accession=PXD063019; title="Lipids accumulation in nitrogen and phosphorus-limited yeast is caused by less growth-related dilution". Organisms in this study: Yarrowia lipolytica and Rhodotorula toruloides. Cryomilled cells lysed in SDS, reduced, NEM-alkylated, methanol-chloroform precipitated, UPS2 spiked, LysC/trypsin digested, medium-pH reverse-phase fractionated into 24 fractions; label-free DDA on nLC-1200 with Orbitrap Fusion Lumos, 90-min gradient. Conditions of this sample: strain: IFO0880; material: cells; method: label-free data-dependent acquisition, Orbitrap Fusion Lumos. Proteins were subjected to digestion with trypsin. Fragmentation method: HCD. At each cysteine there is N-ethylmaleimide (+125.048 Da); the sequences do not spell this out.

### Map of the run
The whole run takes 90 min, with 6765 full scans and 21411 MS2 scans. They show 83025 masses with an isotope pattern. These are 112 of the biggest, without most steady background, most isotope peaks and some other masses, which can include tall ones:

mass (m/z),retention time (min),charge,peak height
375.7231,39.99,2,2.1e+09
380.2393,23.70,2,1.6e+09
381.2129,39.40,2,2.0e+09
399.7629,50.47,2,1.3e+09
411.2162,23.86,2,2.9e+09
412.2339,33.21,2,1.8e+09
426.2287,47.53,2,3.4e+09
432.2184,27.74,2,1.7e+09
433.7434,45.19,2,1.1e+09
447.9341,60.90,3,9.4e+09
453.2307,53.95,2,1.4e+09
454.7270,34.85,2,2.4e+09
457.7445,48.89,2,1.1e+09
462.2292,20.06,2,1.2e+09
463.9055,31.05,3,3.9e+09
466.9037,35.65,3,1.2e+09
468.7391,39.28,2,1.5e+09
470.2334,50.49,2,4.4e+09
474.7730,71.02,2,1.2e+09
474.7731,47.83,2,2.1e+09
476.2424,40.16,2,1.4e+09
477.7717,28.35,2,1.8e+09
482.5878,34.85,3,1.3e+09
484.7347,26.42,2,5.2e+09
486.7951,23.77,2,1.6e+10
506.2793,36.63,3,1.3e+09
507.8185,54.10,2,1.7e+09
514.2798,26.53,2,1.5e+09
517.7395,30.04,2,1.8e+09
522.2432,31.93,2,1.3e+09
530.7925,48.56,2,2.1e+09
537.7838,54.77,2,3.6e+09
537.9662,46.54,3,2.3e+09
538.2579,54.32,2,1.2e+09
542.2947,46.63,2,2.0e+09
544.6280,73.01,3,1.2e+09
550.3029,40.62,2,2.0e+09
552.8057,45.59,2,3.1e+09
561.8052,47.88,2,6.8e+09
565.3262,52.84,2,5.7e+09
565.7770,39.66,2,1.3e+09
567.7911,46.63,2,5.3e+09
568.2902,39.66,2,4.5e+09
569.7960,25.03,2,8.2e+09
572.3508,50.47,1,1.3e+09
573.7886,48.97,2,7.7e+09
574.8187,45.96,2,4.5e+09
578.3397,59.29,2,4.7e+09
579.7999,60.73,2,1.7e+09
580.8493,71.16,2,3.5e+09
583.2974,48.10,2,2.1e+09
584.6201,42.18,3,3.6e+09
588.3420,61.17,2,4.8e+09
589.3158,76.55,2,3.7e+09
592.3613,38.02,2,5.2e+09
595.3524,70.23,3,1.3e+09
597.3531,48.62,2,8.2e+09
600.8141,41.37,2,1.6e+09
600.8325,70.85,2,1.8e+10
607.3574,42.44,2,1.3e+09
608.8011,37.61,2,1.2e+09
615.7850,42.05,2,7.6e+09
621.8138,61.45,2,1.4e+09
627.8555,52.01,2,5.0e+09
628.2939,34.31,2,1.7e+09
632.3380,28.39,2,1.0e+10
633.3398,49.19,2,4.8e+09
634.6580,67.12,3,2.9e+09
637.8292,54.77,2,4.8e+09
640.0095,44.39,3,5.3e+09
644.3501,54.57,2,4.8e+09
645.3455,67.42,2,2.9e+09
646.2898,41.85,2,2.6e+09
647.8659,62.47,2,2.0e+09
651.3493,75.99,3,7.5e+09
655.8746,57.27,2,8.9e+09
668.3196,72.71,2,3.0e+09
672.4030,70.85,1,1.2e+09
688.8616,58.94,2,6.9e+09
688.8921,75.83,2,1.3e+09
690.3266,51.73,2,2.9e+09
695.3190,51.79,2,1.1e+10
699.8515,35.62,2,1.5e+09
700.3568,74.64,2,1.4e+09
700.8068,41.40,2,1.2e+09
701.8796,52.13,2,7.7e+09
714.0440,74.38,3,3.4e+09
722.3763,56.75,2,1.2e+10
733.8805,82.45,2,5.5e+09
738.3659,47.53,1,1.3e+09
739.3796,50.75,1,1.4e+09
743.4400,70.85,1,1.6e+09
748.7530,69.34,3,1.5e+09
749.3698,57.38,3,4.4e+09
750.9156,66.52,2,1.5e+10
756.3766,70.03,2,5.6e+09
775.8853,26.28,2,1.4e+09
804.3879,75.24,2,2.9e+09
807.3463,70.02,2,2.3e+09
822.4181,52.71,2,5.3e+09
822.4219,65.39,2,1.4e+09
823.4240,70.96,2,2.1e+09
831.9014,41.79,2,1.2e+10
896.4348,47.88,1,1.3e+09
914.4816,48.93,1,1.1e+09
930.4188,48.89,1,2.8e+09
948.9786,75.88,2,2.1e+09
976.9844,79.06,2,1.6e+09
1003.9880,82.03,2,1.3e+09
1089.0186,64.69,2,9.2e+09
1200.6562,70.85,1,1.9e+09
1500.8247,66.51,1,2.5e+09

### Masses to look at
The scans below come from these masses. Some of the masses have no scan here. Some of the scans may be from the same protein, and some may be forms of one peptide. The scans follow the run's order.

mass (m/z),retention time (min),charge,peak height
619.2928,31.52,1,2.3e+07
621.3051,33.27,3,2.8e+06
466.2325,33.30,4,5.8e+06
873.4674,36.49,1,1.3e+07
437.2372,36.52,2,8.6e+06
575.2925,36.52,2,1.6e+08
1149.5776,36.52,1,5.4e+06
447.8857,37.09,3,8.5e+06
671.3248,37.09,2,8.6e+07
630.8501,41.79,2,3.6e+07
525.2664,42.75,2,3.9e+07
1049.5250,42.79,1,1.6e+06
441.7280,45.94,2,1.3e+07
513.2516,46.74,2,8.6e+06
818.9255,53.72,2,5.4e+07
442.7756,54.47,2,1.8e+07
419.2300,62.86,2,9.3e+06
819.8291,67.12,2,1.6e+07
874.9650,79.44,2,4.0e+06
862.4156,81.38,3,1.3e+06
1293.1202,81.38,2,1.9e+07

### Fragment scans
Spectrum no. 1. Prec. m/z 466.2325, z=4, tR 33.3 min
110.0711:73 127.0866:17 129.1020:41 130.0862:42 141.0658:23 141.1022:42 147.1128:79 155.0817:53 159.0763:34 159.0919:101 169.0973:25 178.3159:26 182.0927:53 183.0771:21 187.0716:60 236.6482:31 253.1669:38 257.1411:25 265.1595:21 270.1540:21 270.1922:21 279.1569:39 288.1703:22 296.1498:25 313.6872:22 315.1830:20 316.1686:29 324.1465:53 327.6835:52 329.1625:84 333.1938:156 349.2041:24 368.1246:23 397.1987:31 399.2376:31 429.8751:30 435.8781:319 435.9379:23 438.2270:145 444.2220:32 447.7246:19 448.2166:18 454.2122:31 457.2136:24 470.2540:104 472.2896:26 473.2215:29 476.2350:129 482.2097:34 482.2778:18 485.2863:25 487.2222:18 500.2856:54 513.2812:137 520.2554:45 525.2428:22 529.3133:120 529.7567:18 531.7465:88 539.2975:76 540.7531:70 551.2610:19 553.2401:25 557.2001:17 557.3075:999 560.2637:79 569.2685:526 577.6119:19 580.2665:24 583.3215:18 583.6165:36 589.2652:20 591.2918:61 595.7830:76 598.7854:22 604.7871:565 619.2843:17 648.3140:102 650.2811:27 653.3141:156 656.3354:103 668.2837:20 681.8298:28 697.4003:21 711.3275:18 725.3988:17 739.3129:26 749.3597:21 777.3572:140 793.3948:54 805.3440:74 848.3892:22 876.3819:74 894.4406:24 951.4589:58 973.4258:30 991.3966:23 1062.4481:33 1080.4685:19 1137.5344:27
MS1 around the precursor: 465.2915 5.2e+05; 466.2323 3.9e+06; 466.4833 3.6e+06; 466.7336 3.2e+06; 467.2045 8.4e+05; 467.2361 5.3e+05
ID: IRETGPAGEGTHWHWK
Estimated confidence: secure, 99%
Source protein: BY PROTMAP: gi|342319080|gb|EGU11031.1| putative Microtubule-associated protein [Rhodotorula glutinis ATCC 204091] (FGENESH: predicted gene_3.180, A0A0K3CAH9)
Peaks accounted for:
  557.3075 b5
  604.7871 y10++
  569.2685 y9++
  435.8781 y11+++
  653.3141 y11++
  333.1938 y2
  476.2350 y7++
  529.3133 a5
  470.2540 y3
  656.3354 y4
  159.0919 imm. W
  531.7465 y8-H2O++
  147.1128 y1
  560.2637 y9-H2O++
  595.7830 y10-H2O++
  539.2975 b5-H2O
  110.0711 imm. H
  540.7531 y8++
  187.0716 internal GE
  951.4589 y7
  500.2856 b4
  793.3948 y5
  324.1465 internal HW
  155.0817 internal GP
  327.6835 b6++
  141.1022 internal PA-CO
  130.0862 y1-NH3
  129.1020 y1-H2O
  279.1569 b5++
  253.1669 b2-NH3
  583.6165 y15+++
  159.0763 internal TG
  444.2220 internal RETG
  399.2376 b3
  397.1987 y5++
  316.1686 y2-NH3
  681.8298 y12++
  1137.5344 y9
  472.2896 a4
  169.0973 internal PA
  296.1498 internal HW-CO
  894.4406 y6
  141.0658 internal TG-H2O
  270.1922 b2
  270.1540 b5-H2O++
  697.4003 a7
  315.1830 y2-H2O
  447.7246 y6++
  482.2778 b4-H2O
  725.3988 b7
  127.0866 b2-NH3++

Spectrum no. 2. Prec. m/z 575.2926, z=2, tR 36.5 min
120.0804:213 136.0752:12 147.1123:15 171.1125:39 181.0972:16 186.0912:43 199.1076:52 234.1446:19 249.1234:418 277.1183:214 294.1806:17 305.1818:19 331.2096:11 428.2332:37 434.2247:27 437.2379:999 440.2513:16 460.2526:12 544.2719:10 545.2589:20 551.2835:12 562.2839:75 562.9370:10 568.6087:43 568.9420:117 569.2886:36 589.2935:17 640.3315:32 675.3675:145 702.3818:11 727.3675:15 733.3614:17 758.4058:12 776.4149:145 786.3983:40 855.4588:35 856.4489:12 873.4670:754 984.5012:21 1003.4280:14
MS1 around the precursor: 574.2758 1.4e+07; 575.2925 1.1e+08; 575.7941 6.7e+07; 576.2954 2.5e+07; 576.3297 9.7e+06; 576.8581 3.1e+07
ID: FEPTIQEASK
Estimated confidence: secure, 99%
Source protein: Epoxide hydrolase (AAT19DRAFT_12468, A0A2T0AGD5)
Peaks accounted for:
  437.2379 y8++
  873.4670 y8
  249.1234 a2
  277.1183 b2
  120.0804 imm. F
  776.4149 y7
  675.3675 y6
  562.2839 y5
  199.1076 internal PT
  171.1125 internal PT-CO
  428.2332 y8-H2O++
  569.2886 internal PTIQE
  855.4588 y8-H2O
  640.3315 internal PTIQEA
  434.2247 y4
  984.5012 y9-H2O
  545.2589 y5-NH3
  234.1446 y2
  305.1818 y3
  181.0972 internal PT-H2O
  440.2513 internal PTIQ
  147.1123 y1
  856.4489 y8-NH3
  758.4058 y7-H2O
  544.2719 y5-H2O
Likely interfering peptide: QEERPSYELEEGVR (3+), giving y3 331.2096, y4 460.2526, y5 589.2935, y6 702.3818

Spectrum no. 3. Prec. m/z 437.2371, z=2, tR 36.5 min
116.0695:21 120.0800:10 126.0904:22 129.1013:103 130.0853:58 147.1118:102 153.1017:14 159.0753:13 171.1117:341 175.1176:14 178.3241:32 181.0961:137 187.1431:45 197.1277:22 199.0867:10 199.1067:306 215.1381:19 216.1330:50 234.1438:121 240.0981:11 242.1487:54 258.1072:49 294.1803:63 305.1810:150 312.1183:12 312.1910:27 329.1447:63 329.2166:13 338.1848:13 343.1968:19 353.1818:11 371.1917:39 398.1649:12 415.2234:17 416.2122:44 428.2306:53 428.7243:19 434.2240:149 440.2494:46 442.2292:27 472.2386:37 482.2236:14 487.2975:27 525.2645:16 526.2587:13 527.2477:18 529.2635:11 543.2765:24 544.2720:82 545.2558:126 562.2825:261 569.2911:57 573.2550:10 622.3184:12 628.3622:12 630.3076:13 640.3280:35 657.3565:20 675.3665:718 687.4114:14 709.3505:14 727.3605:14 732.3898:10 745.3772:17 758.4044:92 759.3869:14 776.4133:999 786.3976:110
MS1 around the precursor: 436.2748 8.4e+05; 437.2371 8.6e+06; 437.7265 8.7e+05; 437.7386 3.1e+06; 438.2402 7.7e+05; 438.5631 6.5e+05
Against scan 2, this peptide measures about 276.11 Da lighter. The two peak together, so the shorter may have broken off the longer in the ion source. Shared peaks include that scan's y1, y2, y3, y4, y5, y6 and y7.
ID: PTIQEASK
Estimated confidence: secure, 99%
Source protein: Epoxide hydrolase (AAT19DRAFT_12468, A0A2T0AGD5)
Peaks accounted for:
  776.4133 y7
  675.3665 y6
  171.1117 a2
  199.1067 b2
  562.2825 y5
  305.1810 y3
  434.2240 y4
  181.0961 b2-H2O
  545.2558 y5-NH3
  234.1438 y2
  129.1013 y1-H2O
  147.1118 y1
  758.4044 y7-H2O
  544.2720 y5-H2O
  294.1803 b3-H2O
  329.1447 internal QEA
  130.0853 y1-NH3
  569.2911 b5
  242.1487 internal IQ
  428.2306 prec-H2O++
  216.1330 y2-H2O
  258.1072 internal QE
  440.2494 b4
  187.1431 internal TI-CO
  416.2122 y4-H2O
  371.1917 internal IQE
  472.2386 internal TIQE
  640.3280 b6
  312.1910 b3
  442.2292 internal IQEA
  197.1277 internal TI-H2O
  657.3565 y6-H2O
  343.1968 internal TIQ
  215.1381 internal TI
  428.7243 prec-NH3++
  759.3869 y7-NH3
  727.3605 b7
  709.3505 b7-H2O
  338.1848 y6++
  159.0753 internal AS
  622.3184 b6-H2O
  353.1818 internal IQE-H2O
  240.0981 internal QE-H2O

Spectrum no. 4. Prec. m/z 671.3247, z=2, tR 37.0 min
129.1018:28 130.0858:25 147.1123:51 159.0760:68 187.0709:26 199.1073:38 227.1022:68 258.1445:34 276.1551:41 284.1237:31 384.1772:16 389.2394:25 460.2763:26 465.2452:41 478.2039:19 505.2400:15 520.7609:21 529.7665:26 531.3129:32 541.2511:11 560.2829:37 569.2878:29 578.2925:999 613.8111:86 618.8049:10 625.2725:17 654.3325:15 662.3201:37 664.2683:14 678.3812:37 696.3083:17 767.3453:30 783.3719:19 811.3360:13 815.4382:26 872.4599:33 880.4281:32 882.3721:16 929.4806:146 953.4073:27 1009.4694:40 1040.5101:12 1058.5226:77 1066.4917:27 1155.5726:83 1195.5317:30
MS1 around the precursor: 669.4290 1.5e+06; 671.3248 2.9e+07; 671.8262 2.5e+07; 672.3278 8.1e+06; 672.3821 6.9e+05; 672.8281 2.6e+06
ID: DAPEGGHFAALEK
Estimated confidence: secure, 99%
Source protein: Epoxide hydrolase (AAT19DRAFT_12468, A0A2T0AGD5)
Peaks accounted for:
  578.2925 y11++
  929.4806 y9
  613.8111 y12++
  1155.5726 y11
  1058.5226 y10
  227.1022 internal PE
  159.0760 a2
  147.1123 y1
  465.2452 y9++
  276.1551 y2
  199.1073 internal PE-CO
  678.3812 y6
  662.3201 prec-H2O++
  258.1445 y2-H2O
  872.4599 y8
  531.3129 y5
  284.1237 b3
  1195.5317 b12
  569.2878 y11-H2O++
  129.1018 y1-H2O
  953.4073 b10
  1066.4917 b11
  815.4382 y7
  460.2763 y4
  529.7665 y10++
  187.0709 b2
  130.0858 y1-NH3
  389.2394 y3
  520.7609 y10-H2O++
  478.2039 internal PEGGH
  625.2725 internal PEGGHF
  882.3721 b9
  664.2683 b7
  811.3360 b8
  1040.5101 y10-H2O

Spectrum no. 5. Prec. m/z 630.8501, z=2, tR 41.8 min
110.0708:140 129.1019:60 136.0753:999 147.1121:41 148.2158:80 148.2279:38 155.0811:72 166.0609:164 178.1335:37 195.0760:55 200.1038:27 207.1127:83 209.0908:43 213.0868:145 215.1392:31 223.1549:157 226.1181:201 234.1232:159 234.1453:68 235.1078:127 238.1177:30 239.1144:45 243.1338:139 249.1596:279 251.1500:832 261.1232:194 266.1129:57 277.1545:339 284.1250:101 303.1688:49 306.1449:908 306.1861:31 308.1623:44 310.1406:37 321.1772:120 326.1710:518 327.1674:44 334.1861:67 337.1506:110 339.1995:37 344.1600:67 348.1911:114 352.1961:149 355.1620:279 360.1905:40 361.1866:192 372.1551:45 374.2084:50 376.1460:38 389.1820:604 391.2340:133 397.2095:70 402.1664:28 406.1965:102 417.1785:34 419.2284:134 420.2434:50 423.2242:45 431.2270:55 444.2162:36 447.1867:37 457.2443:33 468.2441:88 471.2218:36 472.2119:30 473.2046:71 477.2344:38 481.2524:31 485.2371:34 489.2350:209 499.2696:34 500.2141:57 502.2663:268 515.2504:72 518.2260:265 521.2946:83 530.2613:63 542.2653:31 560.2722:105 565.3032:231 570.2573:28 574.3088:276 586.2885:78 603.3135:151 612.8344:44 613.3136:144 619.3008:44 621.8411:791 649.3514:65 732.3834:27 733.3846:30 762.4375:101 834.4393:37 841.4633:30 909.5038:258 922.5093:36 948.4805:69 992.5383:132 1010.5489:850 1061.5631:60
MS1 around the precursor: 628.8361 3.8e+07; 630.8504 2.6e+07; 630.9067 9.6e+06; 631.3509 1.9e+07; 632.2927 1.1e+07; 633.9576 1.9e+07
ID: LHTFIQTVSSK
Estimated confidence: secure, 99%
Source protein: Armadillo-type fold (AAT19DRAFT_13860, A0A2T0AA13)
Peaks accounted for:
  1010.5489 y9
  251.1500 b2
  621.8411 prec-H2O++
  574.3088 y10++
  909.5038 y8
  565.3032 y10-H2O++
  223.1549 a2
  352.1961 b3
  110.0708 imm. H
  992.5383 y9-H2O
  321.1772 y3
  762.4375 y7
  521.2946 y5
  234.1453 y2
  334.1861 b3-H2O
  649.3514 y6
  129.1019 y1-H2O
  420.2434 y4
  303.1688 y3-H2O
  147.1121 y1
  922.5093 b8-H2O
  499.2696 b4
  481.2524 b4-H2O
  841.4633 b7

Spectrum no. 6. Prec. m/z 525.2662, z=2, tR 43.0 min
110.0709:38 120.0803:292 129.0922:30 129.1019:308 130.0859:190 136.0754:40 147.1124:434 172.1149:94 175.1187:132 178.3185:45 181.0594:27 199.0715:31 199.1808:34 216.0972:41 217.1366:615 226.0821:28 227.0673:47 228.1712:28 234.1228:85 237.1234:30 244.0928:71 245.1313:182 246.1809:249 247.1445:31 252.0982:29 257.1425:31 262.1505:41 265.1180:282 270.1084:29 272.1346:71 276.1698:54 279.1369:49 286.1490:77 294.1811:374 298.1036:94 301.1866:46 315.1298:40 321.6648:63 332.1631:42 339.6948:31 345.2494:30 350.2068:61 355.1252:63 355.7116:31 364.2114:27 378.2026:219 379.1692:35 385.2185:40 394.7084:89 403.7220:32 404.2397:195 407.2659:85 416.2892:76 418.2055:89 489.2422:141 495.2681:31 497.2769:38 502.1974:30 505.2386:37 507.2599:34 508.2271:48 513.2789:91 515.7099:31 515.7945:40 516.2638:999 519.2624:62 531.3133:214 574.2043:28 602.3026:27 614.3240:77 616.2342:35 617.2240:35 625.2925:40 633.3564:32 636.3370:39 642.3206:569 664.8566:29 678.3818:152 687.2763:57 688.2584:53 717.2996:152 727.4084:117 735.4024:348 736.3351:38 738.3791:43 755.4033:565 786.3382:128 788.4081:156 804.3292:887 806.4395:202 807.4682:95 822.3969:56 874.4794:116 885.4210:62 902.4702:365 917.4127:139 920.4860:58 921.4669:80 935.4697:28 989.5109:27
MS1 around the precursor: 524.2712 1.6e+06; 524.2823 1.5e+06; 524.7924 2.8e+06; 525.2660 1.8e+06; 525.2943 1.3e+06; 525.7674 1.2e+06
ID: QDAGFDAVVK
Estimated confidence: secure, 99%
Source protein: Armadillo-type fold (AAT19DRAFT_13860, A0A2T0AA13)
Peaks accounted for:
  516.2638 prec-H2O++
  147.1124 y1
  735.4024 y7
  129.1019 y1-H2O
  120.0803 imm. F
  246.1809 y2
  531.3133 y5
  806.4395 y8
  130.0859 y1-NH3
  678.3818 y6
  786.3382 b8-H2O
  298.1036 b3-NH3
  921.4669 y9
  416.2892 y4
  244.0928 b2
  355.1252 b4-NH3
  687.2763 b7-H2O
  688.2584 b7-NH3
  227.0673 b2-NH3
  216.0972 a2
  315.1298 b3
  616.2342 b6-H2O
  617.2240 b6-NH3
  403.7220 y8++
  339.6948 y6++
  345.2494 y3
  502.1974 b5-NH3
  228.1712 y2-H2O
  226.0821 b2-H2O
Likely interfering peptide: RDIQEIFK (2+), giving b2 272.1346, y2 294.1811, b3 385.2185, y3 407.2659, b4 513.2789, b5 642.3206, b6 755.4033, b7 902.4702

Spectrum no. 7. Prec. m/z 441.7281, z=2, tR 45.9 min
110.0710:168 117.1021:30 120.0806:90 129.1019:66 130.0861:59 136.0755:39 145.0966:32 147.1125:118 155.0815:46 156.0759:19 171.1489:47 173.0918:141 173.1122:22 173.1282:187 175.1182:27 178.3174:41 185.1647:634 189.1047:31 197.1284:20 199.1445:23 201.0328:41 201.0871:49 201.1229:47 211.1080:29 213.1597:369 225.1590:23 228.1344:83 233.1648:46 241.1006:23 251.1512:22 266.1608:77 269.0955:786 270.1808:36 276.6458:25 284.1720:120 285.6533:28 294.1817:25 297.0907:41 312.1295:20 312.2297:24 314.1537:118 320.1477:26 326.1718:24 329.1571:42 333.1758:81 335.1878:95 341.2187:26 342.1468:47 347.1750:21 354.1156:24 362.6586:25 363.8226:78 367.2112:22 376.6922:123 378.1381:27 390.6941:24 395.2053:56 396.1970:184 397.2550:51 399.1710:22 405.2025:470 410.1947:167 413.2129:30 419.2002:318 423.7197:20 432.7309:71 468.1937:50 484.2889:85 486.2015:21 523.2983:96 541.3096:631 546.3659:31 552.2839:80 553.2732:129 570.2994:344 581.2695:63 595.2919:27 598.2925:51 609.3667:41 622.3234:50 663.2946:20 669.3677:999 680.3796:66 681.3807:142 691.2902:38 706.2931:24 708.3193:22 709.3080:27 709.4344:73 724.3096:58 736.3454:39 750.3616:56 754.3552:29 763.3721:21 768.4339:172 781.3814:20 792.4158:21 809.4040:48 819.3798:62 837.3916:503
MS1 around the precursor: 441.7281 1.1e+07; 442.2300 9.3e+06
ID: CLGSLHK
Estimated confidence: favoured, 75%
Source protein: Epoxide hydrolase (AAT19DRAFT_12468, A0A2T0AGD5), if the peptide is right
Peaks accounted for:
  541.3096 y5
  110.0710 imm. H
  284.1720 y2
  147.1125 y1
  314.1537 a2
  523.2983 y5-H2O
  484.2889 y4
  266.1608 y2-H2O
  129.1019 y1-H2O
  581.2695 b5-H2O
  130.0861 y1-NH3
  397.2550 y3
  468.1937 b4-H2O
  342.1468 b2
  736.3454 b6
  399.1710 b3
  486.2015 b4

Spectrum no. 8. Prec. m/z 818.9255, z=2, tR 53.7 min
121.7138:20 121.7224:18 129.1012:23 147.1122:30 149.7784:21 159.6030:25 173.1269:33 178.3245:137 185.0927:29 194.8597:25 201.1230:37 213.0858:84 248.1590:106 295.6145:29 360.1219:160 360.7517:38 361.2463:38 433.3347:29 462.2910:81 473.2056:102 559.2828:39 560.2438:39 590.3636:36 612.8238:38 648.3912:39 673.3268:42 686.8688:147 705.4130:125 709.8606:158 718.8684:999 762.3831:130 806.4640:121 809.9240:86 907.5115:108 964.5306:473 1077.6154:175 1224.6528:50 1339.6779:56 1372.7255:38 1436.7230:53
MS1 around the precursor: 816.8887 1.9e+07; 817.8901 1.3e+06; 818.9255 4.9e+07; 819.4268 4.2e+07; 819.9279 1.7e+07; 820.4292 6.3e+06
ID: LSPDM(ox)LGTTGSVTITK
Estimated confidence: secure, 99%
Source protein: BY PROTMAP: gi|472586386|gb|EMS23914.1| protein of chaperonin Cpn60 family [Rhodosporidium toruloides NP11] gi|647397526|emb|CDR40603.1| RHTO0S05e05380g1_1 [Rhodosporidium toruloides] (FGENESH: predicted gene_12.79, A0A0K3CM67)
Peaks accounted for:
  718.8684 y14++
  964.5306 y10
  1077.6154 y11
  360.1219 internal PDM(ox)
  709.8606 y14-H2O++
  686.8688 y14-CH4SO++
  762.3831 y15++
  705.4130 y7
  806.4640 y8
  907.5115 y9
  248.1590 y2
  473.2056 internal PDM(ox)L
  809.9240 prec-H2O++
  213.0858 internal PD
  462.2910 y4
  1339.6779 y13
  1436.7230 y14
  1224.6528 y12
  673.3268 b6
  648.3912 y6
  560.2438 b5
  361.2463 y3
  1372.7255 y14-CH4SO
  612.8238 y12++
  201.1230 b2
  173.1269 a2
  147.1122 y1
  185.0927 internal SP
  129.1012 y1-H2O

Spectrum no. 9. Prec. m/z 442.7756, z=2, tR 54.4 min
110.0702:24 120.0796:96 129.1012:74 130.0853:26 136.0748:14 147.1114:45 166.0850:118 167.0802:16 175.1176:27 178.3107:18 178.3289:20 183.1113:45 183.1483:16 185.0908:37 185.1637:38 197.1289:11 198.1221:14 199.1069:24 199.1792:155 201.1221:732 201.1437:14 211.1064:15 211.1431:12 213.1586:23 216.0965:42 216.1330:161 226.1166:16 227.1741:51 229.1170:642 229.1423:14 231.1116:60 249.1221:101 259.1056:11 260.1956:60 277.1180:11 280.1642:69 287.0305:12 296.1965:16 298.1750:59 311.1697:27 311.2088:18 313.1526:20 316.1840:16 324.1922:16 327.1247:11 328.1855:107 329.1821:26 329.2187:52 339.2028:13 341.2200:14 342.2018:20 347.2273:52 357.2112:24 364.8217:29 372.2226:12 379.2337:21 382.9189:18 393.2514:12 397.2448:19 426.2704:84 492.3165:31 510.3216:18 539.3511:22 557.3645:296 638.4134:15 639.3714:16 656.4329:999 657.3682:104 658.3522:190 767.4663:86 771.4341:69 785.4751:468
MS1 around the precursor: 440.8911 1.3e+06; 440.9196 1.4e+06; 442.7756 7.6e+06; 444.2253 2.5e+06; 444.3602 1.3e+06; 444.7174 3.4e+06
ID: unknown

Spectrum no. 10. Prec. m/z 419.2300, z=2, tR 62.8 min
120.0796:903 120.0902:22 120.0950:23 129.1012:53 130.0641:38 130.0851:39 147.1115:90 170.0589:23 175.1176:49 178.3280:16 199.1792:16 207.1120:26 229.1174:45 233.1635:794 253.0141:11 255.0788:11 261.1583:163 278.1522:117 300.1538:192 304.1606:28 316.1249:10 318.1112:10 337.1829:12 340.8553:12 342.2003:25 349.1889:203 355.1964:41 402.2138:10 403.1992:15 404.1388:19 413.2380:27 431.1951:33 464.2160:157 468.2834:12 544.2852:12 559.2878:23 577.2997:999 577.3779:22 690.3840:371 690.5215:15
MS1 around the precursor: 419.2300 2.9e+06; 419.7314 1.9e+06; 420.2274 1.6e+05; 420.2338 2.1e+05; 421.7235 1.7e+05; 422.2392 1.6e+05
ID: FLLDAMK
Estimated confidence: secure, 98%
Source protein: RHTO0S05e04500g1_1 (RHTO0S_05e04500g, A0A061ASJ8)
Peaks accounted for:
  577.2997 y5
  120.0796 imm. F
  233.1635 a2
  690.3840 y6
  349.1889 y3
  300.1538 internal LDA
  261.1583 b2
  464.2160 y4
  278.1522 y2
  147.1115 y1
  129.1012 y1-H2O
  229.1174 internal LD
  130.0851 y1-NH3
  431.1951 internal LDAM
  413.2380 internal LLDA
  342.2003 internal LLD
  559.2878 y5-H2O
  337.1829 y6-NH3++
  318.1112 internal DAM

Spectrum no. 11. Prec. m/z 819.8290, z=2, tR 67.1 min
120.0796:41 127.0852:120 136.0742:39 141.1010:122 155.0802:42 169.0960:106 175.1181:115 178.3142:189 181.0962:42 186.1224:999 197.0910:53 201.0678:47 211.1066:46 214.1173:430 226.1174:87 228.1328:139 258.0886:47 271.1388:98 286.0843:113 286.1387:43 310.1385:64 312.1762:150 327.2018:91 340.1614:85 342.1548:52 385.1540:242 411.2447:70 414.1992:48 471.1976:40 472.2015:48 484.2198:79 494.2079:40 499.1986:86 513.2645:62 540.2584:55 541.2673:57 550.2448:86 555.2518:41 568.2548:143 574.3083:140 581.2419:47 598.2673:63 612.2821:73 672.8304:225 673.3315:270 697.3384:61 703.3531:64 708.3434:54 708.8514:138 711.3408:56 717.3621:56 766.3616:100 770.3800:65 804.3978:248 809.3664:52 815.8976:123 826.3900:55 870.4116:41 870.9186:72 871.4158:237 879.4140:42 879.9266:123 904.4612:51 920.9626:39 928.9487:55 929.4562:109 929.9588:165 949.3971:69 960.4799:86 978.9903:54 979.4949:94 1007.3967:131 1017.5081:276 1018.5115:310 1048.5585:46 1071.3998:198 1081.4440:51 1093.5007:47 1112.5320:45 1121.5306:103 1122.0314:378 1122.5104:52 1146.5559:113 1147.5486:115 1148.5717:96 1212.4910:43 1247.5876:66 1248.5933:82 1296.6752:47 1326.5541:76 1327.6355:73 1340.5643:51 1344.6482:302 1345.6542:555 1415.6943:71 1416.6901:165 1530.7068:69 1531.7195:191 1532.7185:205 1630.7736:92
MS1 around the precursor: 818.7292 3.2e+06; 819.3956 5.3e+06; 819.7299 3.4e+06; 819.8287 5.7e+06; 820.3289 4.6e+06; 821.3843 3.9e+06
ID: GPAPGGMPGGGMGGMGGM(ox)F
Estimated confidence: favoured, 75%
Also possible: GPAPGGMPGGGMGGM(ox)GGMF (outside chance, 15%)
Source protein: BY PROTMAP: gi|472586386|gb|EMS23914.1| protein of chaperonin Cpn60 family [Rhodosporidium toruloides NP11] gi|647397526|emb|CDR40603.1| RHTO0S05e05380g1_1 [Rhodosporidium toruloides] (FGENESH: predicted gene_12.79, A0A0K3CM67)
Peaks accounted for, assuming the first:
  1071.3998 y12
  568.2548 b7
  1007.3967 y12-CH4SO
  127.0852 a2
  226.1174 b3
  550.2448 b7-H2O
  1326.5541 b17
  949.3971 b12-H2O
  540.2584 a7
  1081.4440 b14
  1212.4910 b15
  155.0802 b2
  120.0796 imm. F
  494.2079 y5-CH4SO
Likely interfering peptide: NVGCVVQVDAPTEGGVTEYVHR (3+), giving y1 175.1181, b2 214.1173, b3 271.1388, y2 312.1762, y3 411.2447, y4 574.3083, y5 703.3531, y6 804.3978, y8 960.4799, y9 1017.5081, y11 1247.5876, y12 1344.6482, y14 1530.7068

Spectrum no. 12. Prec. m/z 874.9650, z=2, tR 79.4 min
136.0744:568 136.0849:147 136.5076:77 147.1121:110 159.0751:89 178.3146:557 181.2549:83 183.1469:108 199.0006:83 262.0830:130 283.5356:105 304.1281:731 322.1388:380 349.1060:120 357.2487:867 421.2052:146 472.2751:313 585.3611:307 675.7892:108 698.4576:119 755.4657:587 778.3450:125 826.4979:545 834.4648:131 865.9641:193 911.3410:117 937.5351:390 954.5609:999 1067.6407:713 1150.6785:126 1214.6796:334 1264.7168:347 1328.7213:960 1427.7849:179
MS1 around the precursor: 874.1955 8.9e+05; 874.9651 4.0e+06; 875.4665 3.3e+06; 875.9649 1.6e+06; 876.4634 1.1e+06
ID: GTYVNM(ox)IQAGILDPLK
Estimated confidence: secure, 99%
Source protein: BY PROTMAP: gi|472586386|gb|EMS23914.1| protein of chaperonin Cpn60 family [Rhodosporidium toruloides NP11] gi|647397526|emb|CDR40603.1| RHTO0S05e05380g1_1 [Rhodosporidium toruloides] (FGENESH: predicted gene_12.79, A0A0K3CM67)
Peaks accounted for:
  954.5609 y9
  1328.7213 y12
  357.2487 y3
  304.1281 b3-H2O
  1067.6407 y10
  755.4657 y7
  136.0744 imm. Y
  826.4979 y8
  937.5351 y9-NH3
  322.1388 b3
  1264.7168 y12-CH4SO
  1214.6796 y11
  472.2751 y4
  585.3611 y5
  865.9641 prec-H2O++
  1427.7849 y13
  421.2052 b4
  262.0830 internal NM(ox)
  1150.6785 y11-CH4SO
  778.3450 b7-NH3
  147.1121 y1
  159.0751 b2

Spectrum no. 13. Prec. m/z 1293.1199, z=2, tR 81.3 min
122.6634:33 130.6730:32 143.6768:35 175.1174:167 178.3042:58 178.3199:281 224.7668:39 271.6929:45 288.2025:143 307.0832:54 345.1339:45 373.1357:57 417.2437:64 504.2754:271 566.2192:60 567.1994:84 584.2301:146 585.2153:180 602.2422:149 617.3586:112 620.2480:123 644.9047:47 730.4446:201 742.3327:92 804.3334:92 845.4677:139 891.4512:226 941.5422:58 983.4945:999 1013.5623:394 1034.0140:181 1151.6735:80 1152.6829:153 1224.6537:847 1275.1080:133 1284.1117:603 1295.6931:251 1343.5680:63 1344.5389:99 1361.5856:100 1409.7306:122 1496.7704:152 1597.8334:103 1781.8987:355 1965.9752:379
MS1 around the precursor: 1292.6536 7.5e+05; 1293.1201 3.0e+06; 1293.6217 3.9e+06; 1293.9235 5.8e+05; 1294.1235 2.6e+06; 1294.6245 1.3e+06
ID: QDSSTTPSPSTSNAPNPADLLSEIR
Estimated confidence: secure, 99%
Source protein: BY PROTMAP: gi|342319080|gb|EGU11031.1| putative Microtubule-associated protein [Rhodotorula glutinis ATCC 204091] (FGENESH: predicted gene_3.180, A0A0K3CAH9)
Peaks accounted for:
  983.4945 y19++
  1224.6537 y11
  1284.1117 prec-H2O++
  1013.5623 y9
  1965.9752 y19
  1781.8987 y17
  504.2754 y4
  1295.6931 y12
  891.4512 y17++
  730.4446 y6
  1034.0140 y20++
  175.1174 y1
  1496.7704 y14
  602.2422 b6-H2O
  288.2025 y2
  845.4677 y7
  620.2480 b6
  1409.7306 y13
  617.3586 y5
  1361.5856 b14
  1344.5389 b14-NH3
  804.3334 b8
  417.2437 y3
  1343.5680 b14-H2O

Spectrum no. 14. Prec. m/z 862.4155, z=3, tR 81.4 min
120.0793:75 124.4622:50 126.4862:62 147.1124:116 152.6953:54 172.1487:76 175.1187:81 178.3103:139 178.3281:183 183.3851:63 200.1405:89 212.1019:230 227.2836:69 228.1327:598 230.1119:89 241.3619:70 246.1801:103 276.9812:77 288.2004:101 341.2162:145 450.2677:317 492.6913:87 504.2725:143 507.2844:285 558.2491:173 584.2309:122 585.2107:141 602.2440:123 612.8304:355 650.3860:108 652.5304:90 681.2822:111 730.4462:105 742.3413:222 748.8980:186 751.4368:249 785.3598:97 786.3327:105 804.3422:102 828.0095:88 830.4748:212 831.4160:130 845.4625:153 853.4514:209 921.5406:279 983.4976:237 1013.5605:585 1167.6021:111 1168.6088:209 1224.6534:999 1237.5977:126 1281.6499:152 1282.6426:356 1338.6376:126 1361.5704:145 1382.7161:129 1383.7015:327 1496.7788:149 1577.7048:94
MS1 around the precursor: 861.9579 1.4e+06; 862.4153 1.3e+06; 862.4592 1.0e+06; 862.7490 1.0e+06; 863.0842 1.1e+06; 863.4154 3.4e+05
The same neutral mass as scan 13, in a different charge state and at about the same time. Shared peaks include scan 13's y2, y4, y6, y7, y9, y11, y14 and y19++.
ID: QDSSTTPSPSTSNAPNPADLLSEIR
Estimated confidence: probable, 90%
Source protein: BY PROTMAP: gi|342319080|gb|EGU11031.1| putative Microtubule-associated protein [Rhodotorula glutinis ATCC 204091] (FGENESH: predicted gene_3.180, A0A0K3CAH9)
Peaks accounted for:
  1224.6534 y11
  1013.5605 y9
  612.8304 y11++
  507.2844 y9++
  983.4976 y19++
  748.8980 y14++
  558.2491 internal PSTSNA
  845.4625 y7
  1496.7788 y14
  1361.5704 b14
  504.2725 y4
  602.2440 b6-H2O
  730.4462 y6
  786.3327 b8-H2O
  804.3422 b8
  288.2004 y2
  175.1187 y1

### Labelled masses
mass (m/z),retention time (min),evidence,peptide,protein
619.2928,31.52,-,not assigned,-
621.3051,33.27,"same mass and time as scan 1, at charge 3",IRETGPAGEGTHWHWK,BY PROTMAP: gi|342319080|gb|EGU11031.1| putative Microtubule-associated protein [Rhodotorula glutinis ATCC 204091] (A0A0K3CAH9)
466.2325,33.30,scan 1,IRETGPAGEGTHWHWK,BY PROTMAP: gi|342319080|gb|EGU11031.1| putative Microtubule-associated protein [Rhodotorula glutinis ATCC 204091] (A0A0K3CAH9)
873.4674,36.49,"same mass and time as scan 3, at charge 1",PTIQEASK,Epoxide hydrolase (A0A2T0AGD5)
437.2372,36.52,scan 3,PTIQEASK,Epoxide hydrolase (A0A2T0AGD5)
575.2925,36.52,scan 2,FEPTIQEASK,Epoxide hydrolase (A0A2T0AGD5)
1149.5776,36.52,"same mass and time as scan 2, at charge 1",FEPTIQEASK,Epoxide hydrolase (A0A2T0AGD5)
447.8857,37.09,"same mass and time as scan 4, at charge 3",DAPEGGHFAALEK,Epoxide hydrolase (A0A2T0AGD5)
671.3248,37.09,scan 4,DAPEGGHFAALEK,Epoxide hydrolase (A0A2T0AGD5)
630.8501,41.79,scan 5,LHTFIQTVSSK,Armadillo-type fold (A0A2T0AA13)
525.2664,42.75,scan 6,QDAGFDAVVK,Armadillo-type fold (A0A2T0AA13)
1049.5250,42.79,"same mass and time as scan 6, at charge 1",QDAGFDAVVK,Armadillo-type fold (A0A2T0AA13)
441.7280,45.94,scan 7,CLGSLHK (uncertain),"Epoxide hydrolase (A0A2T0AGD5), if the peptide is right"
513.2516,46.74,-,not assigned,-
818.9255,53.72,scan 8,LSPDM(ox)LGTTGSVTITK,BY PROTMAP: gi|472586386|gb|EMS23914.1| protein of chaperonin Cpn60 family [Rhodosporidium toruloides NP11] gi|647397526|emb|CDR40603.1| RHTO0S05e05380g1_1 [Rhodosporidium toruloides] (A0A0K3CM67)
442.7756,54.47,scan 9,not assigned,-
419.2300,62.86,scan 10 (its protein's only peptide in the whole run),FLLDAMK,RHTO0S05e04500g1_1 (A0A061ASJ8) (rests on one peptide)
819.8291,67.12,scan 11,GPAPGGMPGGGMGGMGGM(ox)F (site uncertain),BY PROTMAP: gi|472586386|gb|EMS23914.1| protein of chaperonin Cpn60 family [Rhodosporidium toruloides NP11] gi|647397526|emb|CDR40603.1| RHTO0S05e05380g1_1 [Rhodosporidium toruloides] (A0A0K3CM67)
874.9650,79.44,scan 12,GTYVNM(ox)IQAGILDPLK,BY PROTMAP: gi|472586386|gb|EMS23914.1| protein of chaperonin Cpn60 family [Rhodosporidium toruloides NP11] gi|647397526|emb|CDR40603.1| RHTO0S05e05380g1_1 [Rhodosporidium toruloides] (A0A0K3CM67)
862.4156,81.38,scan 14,QDSSTTPSPSTSNAPNPADLLSEIR,BY PROTMAP: gi|342319080|gb|EGU11031.1| putative Microtubule-associated protein [Rhodotorula glutinis ATCC 204091] (A0A0K3CAH9)
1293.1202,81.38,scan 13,QDSSTTPSPSTSNAPNPADLLSEIR,BY PROTMAP: gi|342319080|gb|EGU11031.1| putative Microtubule-associated protein [Rhodotorula glutinis ATCC 204091] (A0A0K3CAH9)

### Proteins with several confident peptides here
- Scans 1, 13 and 14: 2 peptides of BY PROTMAP: gi|342319080|gb|EGU11031.1| putative Microtubule-associated protein [Rhodotorula glutinis ATCC 204091] (FGENESH: predicted gene_3.180, A0A0K3CAH9). These scans cover residues 326-350 and 430-445 of its 1171 residues.
- Scans 2, 3 and 4: 3 peptides of Epoxide hydrolase (AAT19DRAFT_12468, A0A2T0AGD5). These scans cover residues 294-303 and 382-394 of its 412 residues. Scan 7 may belong here too.
- Scans 5 and 6: 2 peptides of Armadillo-type fold (AAT19DRAFT_13860, A0A2T0AA13). These scans cover residues 541-551 and 715-724 of its 920 residues.
- Scans 8, 11 and 12: 3 peptides of BY PROTMAP: gi|472586386|gb|EMS23914.1| protein of chaperonin Cpn60 family [Rhodosporidium toruloides NP11] gi|647397526|emb|CDR40603.1| RHTO0S05e05380g1_1 [Rhodosporidium toruloides] (FGENESH: predicted gene_12.79, A0A0K3CM67). These scans cover residues 335-350, 511-526 and 557-575 of its 575 residues.